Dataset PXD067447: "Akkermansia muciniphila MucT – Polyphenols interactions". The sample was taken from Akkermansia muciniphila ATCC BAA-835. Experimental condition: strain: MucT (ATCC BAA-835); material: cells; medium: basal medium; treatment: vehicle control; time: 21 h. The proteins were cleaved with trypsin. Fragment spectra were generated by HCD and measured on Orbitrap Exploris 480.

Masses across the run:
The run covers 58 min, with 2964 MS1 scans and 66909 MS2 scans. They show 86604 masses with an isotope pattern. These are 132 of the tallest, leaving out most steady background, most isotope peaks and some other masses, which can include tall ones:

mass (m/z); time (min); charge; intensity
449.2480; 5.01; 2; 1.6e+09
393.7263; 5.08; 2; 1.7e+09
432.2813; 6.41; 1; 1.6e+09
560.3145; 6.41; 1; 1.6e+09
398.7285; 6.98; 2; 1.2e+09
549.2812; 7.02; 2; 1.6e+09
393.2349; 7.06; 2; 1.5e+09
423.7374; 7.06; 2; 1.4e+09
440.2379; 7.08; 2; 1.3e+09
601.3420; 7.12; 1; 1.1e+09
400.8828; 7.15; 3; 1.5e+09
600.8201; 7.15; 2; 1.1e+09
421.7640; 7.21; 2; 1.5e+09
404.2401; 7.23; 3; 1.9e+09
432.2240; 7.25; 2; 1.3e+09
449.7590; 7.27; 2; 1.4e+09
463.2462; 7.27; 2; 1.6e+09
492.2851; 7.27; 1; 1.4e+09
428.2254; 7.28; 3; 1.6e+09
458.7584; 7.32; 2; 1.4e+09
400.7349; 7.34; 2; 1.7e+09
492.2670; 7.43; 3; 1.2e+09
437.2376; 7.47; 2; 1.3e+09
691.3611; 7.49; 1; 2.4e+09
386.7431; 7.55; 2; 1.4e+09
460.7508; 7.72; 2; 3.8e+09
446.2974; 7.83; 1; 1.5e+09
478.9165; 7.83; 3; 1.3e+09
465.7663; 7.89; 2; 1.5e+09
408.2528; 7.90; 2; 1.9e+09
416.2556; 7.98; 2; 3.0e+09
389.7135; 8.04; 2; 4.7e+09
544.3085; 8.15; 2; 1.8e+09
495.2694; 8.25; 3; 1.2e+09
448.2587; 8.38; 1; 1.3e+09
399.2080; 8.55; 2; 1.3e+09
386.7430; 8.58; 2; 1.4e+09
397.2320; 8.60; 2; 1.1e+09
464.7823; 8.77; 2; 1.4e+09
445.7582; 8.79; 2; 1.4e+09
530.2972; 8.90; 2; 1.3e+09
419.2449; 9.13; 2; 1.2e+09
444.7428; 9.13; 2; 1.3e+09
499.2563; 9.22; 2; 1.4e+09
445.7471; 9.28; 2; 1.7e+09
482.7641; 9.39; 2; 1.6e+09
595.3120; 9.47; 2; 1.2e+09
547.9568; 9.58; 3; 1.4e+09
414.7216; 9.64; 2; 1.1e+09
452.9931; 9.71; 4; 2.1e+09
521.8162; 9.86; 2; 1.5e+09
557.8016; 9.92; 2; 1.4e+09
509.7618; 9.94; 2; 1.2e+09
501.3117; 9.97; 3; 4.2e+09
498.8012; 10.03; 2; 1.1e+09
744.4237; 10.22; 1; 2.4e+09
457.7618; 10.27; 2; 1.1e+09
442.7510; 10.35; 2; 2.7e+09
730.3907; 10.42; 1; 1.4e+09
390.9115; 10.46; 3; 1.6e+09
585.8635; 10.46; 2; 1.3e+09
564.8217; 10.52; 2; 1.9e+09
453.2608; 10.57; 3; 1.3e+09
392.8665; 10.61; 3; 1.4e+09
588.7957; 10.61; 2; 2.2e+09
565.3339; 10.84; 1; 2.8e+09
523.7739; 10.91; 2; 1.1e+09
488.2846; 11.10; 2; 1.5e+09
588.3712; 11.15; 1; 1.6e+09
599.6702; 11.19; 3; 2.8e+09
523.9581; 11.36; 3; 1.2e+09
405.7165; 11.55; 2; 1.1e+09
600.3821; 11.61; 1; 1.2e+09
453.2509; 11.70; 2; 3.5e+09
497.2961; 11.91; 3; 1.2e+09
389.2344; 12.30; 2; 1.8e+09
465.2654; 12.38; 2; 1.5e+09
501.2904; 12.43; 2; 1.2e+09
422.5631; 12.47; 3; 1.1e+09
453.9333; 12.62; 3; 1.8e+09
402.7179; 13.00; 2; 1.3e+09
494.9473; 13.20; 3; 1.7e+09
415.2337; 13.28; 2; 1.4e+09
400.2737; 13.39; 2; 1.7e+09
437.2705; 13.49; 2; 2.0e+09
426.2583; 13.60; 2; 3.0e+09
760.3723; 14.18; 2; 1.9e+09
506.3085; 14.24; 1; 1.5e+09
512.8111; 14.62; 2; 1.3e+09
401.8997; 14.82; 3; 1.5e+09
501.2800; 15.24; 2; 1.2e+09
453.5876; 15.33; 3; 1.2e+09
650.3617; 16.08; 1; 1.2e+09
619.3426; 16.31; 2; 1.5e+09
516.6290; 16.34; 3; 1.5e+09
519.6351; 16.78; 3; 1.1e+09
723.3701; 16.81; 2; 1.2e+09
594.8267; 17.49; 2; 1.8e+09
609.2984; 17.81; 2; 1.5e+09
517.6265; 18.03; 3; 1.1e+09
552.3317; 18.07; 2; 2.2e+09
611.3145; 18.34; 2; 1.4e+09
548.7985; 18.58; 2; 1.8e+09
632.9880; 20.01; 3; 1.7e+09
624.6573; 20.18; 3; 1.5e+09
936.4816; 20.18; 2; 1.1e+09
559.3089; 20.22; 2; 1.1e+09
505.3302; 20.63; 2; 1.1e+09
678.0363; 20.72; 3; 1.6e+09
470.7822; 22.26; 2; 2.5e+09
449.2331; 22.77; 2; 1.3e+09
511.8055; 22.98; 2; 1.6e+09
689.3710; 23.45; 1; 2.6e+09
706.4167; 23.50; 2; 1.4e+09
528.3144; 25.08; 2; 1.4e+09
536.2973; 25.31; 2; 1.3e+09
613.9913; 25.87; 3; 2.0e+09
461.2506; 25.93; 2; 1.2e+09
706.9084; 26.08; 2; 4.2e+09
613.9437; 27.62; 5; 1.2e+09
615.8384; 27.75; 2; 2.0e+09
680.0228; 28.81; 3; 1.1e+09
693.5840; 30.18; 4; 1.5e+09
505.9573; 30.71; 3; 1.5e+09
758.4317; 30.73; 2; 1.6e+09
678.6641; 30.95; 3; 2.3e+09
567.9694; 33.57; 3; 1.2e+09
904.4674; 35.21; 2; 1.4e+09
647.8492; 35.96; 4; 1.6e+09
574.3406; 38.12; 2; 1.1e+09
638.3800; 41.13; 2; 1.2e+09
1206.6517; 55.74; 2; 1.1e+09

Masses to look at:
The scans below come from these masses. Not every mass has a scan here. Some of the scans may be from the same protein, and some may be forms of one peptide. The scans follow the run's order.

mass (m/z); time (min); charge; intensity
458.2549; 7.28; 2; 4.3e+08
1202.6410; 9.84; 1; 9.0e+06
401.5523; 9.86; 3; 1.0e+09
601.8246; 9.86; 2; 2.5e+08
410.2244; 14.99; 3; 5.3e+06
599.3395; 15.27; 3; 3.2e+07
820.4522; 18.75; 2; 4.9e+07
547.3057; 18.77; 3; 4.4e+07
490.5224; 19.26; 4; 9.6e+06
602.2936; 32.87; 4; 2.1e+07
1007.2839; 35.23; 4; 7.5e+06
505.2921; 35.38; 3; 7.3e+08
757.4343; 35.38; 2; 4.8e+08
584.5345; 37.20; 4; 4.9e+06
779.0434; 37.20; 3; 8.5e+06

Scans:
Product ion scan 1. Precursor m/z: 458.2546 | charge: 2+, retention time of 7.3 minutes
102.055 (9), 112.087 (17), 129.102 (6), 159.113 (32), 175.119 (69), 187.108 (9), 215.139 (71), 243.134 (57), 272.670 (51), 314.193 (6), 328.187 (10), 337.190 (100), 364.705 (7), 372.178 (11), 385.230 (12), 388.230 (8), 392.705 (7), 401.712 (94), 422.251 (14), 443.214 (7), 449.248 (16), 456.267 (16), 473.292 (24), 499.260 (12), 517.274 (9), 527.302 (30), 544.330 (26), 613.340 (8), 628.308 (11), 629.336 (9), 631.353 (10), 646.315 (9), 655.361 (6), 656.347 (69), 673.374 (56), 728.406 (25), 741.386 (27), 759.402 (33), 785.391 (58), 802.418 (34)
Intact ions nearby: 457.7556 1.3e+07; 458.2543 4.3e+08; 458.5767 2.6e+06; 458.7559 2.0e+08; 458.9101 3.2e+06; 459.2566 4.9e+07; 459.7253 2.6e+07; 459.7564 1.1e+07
Best candidate: IEEAAARR (99%)
From: methylmalonyl-CoA mutase (Amuc_1983, B2UNS8)
Annotated peaks: imm E at 102.055 | imm R-NH3 at 112.087 | y1 at 175.119 | a2 at 215.139 | b2 at 243.134 | y5^2+ at 272.670 | y2-NH3 at 314.193 | y6-H2O^2+ at 328.187 | y6^2+ at 337.190 | b3 at 372.178 | y3-NH3 at 385.230 | y7-H2O^2+ at 392.705 | y7^2+ at 401.712 | b4 at 443.214 | precursor-H2O^2+ at 449.248 | y4-NH3 at 456.267 | y4 at 473.292 | y5-NH3 at 527.302 | y5 at 544.330 | y6-H2O at 655.361 | y6-NH3 at 656.347 | y6 at 673.374 | b7 at 741.386 | y7-NH3 at 785.391 | y7 at 802.418

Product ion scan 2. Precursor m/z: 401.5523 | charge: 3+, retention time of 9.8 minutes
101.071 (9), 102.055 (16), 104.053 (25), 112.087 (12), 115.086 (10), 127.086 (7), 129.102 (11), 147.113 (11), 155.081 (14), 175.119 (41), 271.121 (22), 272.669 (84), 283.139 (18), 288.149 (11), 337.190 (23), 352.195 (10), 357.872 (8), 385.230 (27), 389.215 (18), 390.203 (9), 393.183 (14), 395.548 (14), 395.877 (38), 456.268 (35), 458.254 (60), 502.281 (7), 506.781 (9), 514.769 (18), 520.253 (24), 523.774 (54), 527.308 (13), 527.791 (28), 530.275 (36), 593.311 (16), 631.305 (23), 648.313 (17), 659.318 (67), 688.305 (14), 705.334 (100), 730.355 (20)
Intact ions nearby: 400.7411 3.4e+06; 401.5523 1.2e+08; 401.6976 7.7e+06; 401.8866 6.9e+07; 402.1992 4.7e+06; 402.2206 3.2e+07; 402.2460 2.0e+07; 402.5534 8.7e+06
Relative to scan 1, this peptide measures about 287.14 Da heavier. Recurring here: that scan's y1, y5^2+ and y6^2+. Shifted by that mass: that scan's b2 to 530.275 (b4 here), b3 to 659.318 (b5 here), b4 to 730.355 (b6 here).
Best candidate: MRIEEAAARR (99%)
From: methylmalonyl-CoA mutase (Amuc_1983, B2UNS8)
Annotated peaks: imm E at 102.055 | imm M at 104.053 | imm R-NH3 at 112.087 | y1 at 175.119 | b2-NH3 at 271.121 | y5^2+ at 272.669 | b2 at 288.149 | y6^2+ at 337.190 | y9^3+ at 357.872 | y3-NH3 at 385.230 | precursor-H2O^3+ at 395.548 | precursor-NH3^3+ at 395.877 | y4-NH3 at 456.268 | y8^2+ at 458.254 | a4 at 502.281 | b9^2+ at 514.769 | y5-NH3 at 527.308 | y9-NH3^2+ at 527.791 | b4 at 530.275 | b5 at 659.318 | b6 at 730.355

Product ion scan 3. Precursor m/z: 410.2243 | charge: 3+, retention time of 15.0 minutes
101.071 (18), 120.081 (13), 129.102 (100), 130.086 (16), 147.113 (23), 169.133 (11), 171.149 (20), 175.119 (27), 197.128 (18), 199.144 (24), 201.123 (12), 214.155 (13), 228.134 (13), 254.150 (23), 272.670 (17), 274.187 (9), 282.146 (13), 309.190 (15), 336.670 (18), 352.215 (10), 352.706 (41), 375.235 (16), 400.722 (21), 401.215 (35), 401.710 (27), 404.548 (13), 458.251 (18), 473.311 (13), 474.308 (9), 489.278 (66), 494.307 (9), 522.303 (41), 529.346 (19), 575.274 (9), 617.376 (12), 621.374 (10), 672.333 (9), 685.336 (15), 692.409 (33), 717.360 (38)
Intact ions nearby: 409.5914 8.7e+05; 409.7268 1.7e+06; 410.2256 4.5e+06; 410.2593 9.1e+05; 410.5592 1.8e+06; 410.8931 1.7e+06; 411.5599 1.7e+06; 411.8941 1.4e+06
Best candidate: unidentified

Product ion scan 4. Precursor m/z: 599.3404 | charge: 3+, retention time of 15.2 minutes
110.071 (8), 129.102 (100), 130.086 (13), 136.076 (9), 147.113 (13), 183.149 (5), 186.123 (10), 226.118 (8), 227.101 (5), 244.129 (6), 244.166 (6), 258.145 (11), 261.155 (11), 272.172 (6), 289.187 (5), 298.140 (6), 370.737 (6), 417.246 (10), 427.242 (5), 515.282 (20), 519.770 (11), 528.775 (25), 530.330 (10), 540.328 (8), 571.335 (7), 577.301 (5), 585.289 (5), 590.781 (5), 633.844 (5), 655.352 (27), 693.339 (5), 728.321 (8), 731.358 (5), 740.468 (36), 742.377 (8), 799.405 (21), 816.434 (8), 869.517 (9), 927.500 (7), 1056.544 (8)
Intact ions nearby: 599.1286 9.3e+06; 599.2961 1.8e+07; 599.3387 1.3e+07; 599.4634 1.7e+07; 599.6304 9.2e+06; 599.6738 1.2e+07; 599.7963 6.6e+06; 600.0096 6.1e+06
Best candidate: RQAAIDSGKEPIIGVNK (99%)
From: methylmalonyl-CoA mutase (Amuc_1983, B2UNS8)
Annotated peaks: y1-H2O at 129.102 | y1-NH3 at 130.086 | y1 at 147.113 | internal GK at 186.123 | internal EP at 227.101 | y2-NH3 at 244.129 | internal KE at 258.145 | y2 at 261.155 | y7^2+ at 370.737 | y4 at 417.246 | b4 at 427.242 | b10-H2O^2+ at 519.770 | b10^2+ at 528.775 | y5 at 530.330 | b5 at 540.328 | y11^2+ at 571.335 | b11^2+ at 577.301 | b12^2+ at 633.844 | b6 at 655.352 | y7 at 740.468 | b7 at 742.377 | b8 at 799.405 | y8 at 869.517 | b9 at 927.500 | b10 at 1056.544

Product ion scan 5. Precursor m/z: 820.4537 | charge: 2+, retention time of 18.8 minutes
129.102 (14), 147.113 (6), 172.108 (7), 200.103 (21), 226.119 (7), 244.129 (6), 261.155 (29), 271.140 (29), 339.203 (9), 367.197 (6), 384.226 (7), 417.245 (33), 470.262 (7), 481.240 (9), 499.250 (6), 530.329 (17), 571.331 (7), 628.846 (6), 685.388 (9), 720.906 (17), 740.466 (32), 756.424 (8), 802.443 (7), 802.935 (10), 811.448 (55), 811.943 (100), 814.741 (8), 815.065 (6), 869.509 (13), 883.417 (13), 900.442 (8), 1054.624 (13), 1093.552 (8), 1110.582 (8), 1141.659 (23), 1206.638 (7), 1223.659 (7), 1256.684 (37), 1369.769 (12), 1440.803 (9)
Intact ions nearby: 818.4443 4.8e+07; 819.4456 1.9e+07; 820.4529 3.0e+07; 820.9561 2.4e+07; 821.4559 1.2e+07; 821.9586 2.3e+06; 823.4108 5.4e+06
Against scan 4, this peptide measures about 156.11 Da lighter. Recurring here: scan 4's y1, y2, y4, y5, y7, y8 and y11^2+. Shifted by that mass: scan 4's b4 to 271.140 (b3 here), b5 to 384.226 (b4 here), b6 to 499.250 (b5 here), b10 to 900.442 (b9 here).
Best candidate: QAAIDSGKEPIIGVNK (99%)
From: methylmalonyl-CoA mutase (Amuc_1983, B2UNS8)
Annotated peaks: y1-H2O at 129.102 | y1 at 147.113 | a2 at 172.108 | b2 at 200.103 | y2-NH3 at 244.129 | y2 at 261.155 | b3 at 271.140 | b4-NH3 at 367.197 | b4 at 384.226 | y4 at 417.245 | b5-H2O at 481.240 | b5 at 499.250 | y5 at 530.329 | y11^2+ at 571.331 | y12^2+ at 628.846 | y13^2+ at 685.388 | y14^2+ at 720.906 | y7 at 740.466 | y15^2+ at 756.424 | precursor-H2O^2+ at 811.448 | precursor-NH3^2+ at 811.943 | y8 at 869.509 | b9-NH3 at 883.417 | b9 at 900.442 | y10 at 1054.624 | b11-NH3 at 1093.552 | b11 at 1110.582 | y11 at 1141.659 | b12-NH3 at 1206.638 | b12 at 1223.659 | y12 at 1256.684 | y13 at 1369.769 | y14 at 1440.803

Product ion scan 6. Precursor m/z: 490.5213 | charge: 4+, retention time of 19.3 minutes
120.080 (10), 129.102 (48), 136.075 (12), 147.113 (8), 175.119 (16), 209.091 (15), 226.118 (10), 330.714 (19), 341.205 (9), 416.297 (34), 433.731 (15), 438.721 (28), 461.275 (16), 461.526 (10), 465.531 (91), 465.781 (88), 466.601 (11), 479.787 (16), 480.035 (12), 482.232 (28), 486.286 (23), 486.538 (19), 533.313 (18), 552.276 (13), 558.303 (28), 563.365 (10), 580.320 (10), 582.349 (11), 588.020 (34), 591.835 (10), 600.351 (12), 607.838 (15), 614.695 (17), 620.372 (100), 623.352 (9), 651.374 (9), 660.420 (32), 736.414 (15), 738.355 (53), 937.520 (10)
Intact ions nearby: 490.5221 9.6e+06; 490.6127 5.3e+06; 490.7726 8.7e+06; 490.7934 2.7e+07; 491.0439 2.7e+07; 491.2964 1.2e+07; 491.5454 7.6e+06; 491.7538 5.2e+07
Best candidate: QAAIDSGKEPIIGVNKYR (60%) / none of these (40%)
From: methylmalonyl-CoA mutase (Amuc_1983, B2UNS8), if the peptide is right
Annotated peaks: imm Y at 136.075 | y1 at 175.119 | b5-NH3 at 482.232 | y4 at 580.320 | y6 at 736.414

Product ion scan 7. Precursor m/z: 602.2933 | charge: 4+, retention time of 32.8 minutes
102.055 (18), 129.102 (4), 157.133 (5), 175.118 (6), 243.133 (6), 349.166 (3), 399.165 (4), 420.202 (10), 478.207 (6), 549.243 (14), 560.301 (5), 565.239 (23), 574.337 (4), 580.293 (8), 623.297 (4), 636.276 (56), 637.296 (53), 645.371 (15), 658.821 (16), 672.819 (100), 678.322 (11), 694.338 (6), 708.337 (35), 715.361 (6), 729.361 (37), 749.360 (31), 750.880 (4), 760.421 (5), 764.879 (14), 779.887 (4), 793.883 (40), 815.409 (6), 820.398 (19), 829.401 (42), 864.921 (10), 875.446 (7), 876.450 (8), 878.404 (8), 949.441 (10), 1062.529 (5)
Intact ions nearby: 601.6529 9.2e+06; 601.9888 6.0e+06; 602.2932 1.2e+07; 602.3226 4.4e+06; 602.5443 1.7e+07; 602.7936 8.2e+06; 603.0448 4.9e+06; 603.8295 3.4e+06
Best candidate: LRAERDSAAC[Propionamide]EAALEALSECAR (30%) / none of these (70%)
From: methylmalonyl-CoA mutase (Amuc_1983, B2UNS8), if the peptide is right
Annotated peaks: imm E at 102.055 | y1 at 175.118 | internal LE at 243.133 | y3 at 349.166 | y4 at 478.207 | y5 at 565.239 | y12-NH3^2+ at 623.297 | b11^2+ at 637.296 | b12^2+ at 672.819 | y6 at 678.322 | b13^2+ at 708.337 | y7 at 749.360 | b14^2+ at 764.879 | b15-H2O^2+ at 820.398 | b15^2+ at 829.401 | b16^2+ at 864.921 | y8 at 878.404 | y10 at 1062.529

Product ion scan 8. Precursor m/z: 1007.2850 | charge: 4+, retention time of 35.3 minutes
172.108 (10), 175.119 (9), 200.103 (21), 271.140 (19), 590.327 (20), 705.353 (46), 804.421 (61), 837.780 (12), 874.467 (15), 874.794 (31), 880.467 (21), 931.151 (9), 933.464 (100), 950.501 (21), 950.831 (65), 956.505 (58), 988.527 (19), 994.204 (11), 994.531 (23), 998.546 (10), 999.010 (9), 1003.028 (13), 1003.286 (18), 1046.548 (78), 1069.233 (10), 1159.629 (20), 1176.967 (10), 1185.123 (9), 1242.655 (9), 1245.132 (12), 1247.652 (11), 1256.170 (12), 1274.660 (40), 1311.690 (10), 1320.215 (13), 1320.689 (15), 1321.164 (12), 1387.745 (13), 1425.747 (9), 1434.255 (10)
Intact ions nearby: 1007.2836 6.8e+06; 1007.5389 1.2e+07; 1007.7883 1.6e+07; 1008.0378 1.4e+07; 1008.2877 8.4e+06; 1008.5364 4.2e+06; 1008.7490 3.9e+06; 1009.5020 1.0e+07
Best candidate: QAAIDSGKEPIIGVNKYRLEQEAQIDILEVDNTTVR (90%)
From: methylmalonyl-CoA mutase (Amuc_1983, B2UNS8)
Annotated peaks: a2 at 172.108 | y1 at 175.119 | b2 at 200.103 | b3 at 271.140 | y5 at 590.327 | y6 at 705.353 | y7 at 804.421 | b23^3+ at 837.780 | b24^3+ at 880.467 | y8 at 933.464 | b26^3+ at 956.505 | b27^3+ at 994.204 | b27^3+ isotope at 994.531 | precursor-NH3^4+ at 1003.028 | precursor-NH3^4+ isotope at 1003.286 | y9 at 1046.548 | y10 at 1159.629 | b23-NH3^2+ at 1247.652 | b23^2+ at 1256.170 | y11 at 1274.660 | b24-NH3^2+ at 1311.690 | y12 at 1387.745 | b26-NH3^2+ at 1425.747 | b26^2+ at 1434.255

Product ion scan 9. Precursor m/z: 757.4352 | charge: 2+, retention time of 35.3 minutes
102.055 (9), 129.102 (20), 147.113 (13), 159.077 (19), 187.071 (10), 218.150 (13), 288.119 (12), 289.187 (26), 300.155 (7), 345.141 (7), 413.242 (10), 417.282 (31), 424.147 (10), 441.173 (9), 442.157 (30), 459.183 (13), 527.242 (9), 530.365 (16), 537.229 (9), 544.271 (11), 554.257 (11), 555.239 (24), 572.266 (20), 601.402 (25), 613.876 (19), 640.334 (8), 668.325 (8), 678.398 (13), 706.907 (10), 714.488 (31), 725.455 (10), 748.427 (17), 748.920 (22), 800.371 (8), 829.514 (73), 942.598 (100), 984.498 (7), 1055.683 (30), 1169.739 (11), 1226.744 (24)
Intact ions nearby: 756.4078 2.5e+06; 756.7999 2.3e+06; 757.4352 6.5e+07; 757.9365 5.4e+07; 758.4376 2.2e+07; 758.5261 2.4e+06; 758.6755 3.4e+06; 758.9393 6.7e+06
Best candidate: TGEGNLLDLAIKAAK (99%)
From: methylmalonyl-CoA mutase (Amuc_1983, B2UNS8)
Annotated peaks: imm E at 102.055 | y1-H2O at 129.102 | y1 at 147.113 | b2 at 159.077 | internal GE at 187.071 | y2 at 218.150 | b3 at 288.119 | y3 at 289.187 | internal DLA at 300.155 | b4 at 345.141 | internal LDLA at 413.242 | y4 at 417.282 | b5-H2O at 441.173 | b5-NH3 at 442.157 | b5 at 459.183 | y5 at 530.365 | a6 at 544.271 | b6-H2O at 554.257 | b6-NH3 at 555.239 | b6 at 572.266 | y6 at 601.402 | y12^2+ at 613.876 | b7-NH3 at 668.325 | y13^2+ at 678.398 | y14^2+ at 706.907 | y7 at 714.488 | precursor-H2O^2+ at 748.427 | precursor-NH3^2+ at 748.920 | b8 at 800.371 | y8 at 829.514 | y9 at 942.598 | b10 at 984.498 | y10 at 1055.683 | y12 at 1226.744

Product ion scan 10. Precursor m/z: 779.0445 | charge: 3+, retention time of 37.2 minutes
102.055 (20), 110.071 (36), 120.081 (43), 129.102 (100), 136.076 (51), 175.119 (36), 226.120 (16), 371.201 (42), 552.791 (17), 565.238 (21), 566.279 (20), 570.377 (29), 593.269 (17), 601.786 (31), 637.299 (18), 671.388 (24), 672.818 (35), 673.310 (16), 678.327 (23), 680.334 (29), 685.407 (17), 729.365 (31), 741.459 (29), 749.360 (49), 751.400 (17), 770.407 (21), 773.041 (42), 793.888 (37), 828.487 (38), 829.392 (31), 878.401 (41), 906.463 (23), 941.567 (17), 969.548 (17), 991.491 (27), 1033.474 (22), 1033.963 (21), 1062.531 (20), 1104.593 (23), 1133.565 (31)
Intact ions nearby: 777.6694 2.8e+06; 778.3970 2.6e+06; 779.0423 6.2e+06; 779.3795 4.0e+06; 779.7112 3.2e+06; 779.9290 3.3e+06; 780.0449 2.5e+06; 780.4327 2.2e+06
Best candidate: LRAERDSAACEAALEALSECAR (90%)
From: methylmalonyl-CoA mutase (Amuc_1983, B2UNS8)
Annotated peaks: imm E at 102.055 | y1 at 175.119 | b6^2+ at 371.201 | y5 at 565.238 | b11-NH3^2+ at 593.269 | b11^2+ at 601.786 | b12^2+ at 637.299 | b13^2+ at 672.818 | y6 at 678.327 | b14^2+ at 729.365 | y7 at 749.360 | precursor-H2O^3+ at 773.041 | b15^2+ at 793.888 | b16^2+ at 829.392 | y8 at 878.401 | y9 at 991.491 | y20^2+ at 1033.474 | y10 at 1062.531 | y11 at 1133.565

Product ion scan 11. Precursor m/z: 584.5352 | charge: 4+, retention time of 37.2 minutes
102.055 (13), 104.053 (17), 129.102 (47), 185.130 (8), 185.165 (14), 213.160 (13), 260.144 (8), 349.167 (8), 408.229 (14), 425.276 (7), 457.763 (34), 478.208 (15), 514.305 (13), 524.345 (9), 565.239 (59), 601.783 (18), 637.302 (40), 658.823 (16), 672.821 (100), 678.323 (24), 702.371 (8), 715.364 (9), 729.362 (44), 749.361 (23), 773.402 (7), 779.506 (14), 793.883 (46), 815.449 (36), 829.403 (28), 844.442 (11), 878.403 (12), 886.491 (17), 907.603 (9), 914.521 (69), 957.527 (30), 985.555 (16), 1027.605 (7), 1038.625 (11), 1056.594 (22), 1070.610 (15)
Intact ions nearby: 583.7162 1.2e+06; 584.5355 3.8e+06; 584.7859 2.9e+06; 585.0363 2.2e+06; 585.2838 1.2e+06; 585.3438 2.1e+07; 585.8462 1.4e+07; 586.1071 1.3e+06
Same neutral mass as scan 10, at another charge and at about the same time. Shared peaks include scan 10's b13^2+, b14^2+, b15^2+, b16^2+, y5, y6, y7 and y8.
Best candidate: LRAERDSAACEAALEALSECAR (90%)
From: methylmalonyl-CoA mutase (Amuc_1983, B2UNS8)
Annotated peaks: imm E at 102.055 | internal AL at 185.130 | y3 at 349.167 | y4 at 478.208 | y5 at 565.239 | b11^2+ at 601.783 | b12^2+ at 637.302 | b13^2+ at 672.821 | y6 at 678.323 | b14^2+ at 729.362 | y7 at 749.361 | b15^2+ at 793.883 | b16^2+ at 829.403 | y8 at 878.403

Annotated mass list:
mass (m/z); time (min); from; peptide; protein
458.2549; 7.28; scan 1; IEEAAARR; methylmalonyl-CoA mutase (B2UNS8)
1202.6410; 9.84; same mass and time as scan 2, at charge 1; MRIEEAAARR; methylmalonyl-CoA mutase (B2UNS8)
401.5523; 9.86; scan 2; MRIEEAAARR; methylmalonyl-CoA mutase (B2UNS8)
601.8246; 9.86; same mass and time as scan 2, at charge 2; MRIEEAAARR; methylmalonyl-CoA mutase (B2UNS8)
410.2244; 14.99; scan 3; not assigned; -
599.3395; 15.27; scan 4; RQAAIDSGKEPIIGVNK; methylmalonyl-CoA mutase (B2UNS8)
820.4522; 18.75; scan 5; QAAIDSGKEPIIGVNK; methylmalonyl-CoA mutase (B2UNS8)
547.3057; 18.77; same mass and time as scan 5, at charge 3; QAAIDSGKEPIIGVNK; methylmalonyl-CoA mutase (B2UNS8)
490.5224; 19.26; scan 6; QAAIDSGKEPIIGVNKYR (uncertain); methylmalonyl-CoA mutase (B2UNS8), if the peptide is right
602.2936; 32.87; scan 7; LRAERDSAAC[Propionamide]EAALEALSECAR (only a guess); methylmalonyl-CoA mutase (B2UNS8), if the peptide is right
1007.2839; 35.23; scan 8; QAAIDSGKEPIIGVNKYRLEQEAQIDILEVDNTTVR; methylmalonyl-CoA mutase (B2UNS8)
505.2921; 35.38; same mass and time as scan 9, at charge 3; TGEGNLLDLAIKAAK; methylmalonyl-CoA mutase (B2UNS8)
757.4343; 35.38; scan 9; TGEGNLLDLAIKAAK; methylmalonyl-CoA mutase (B2UNS8)
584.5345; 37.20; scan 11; LRAERDSAACEAALEALSECAR; methylmalonyl-CoA mutase (B2UNS8)
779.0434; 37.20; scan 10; LRAERDSAACEAALEALSECAR; methylmalonyl-CoA mutase (B2UNS8)

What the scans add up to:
- Scans 1, 2, 4, 5, 8, 9, 10 and 11: 7 peptides of methylmalonyl-CoA mutase (Amuc_1983, B2UNS8). These scans cover residues 435-480 and 490-526 of its 714 residues. Scans 6 and 7 may belong here too.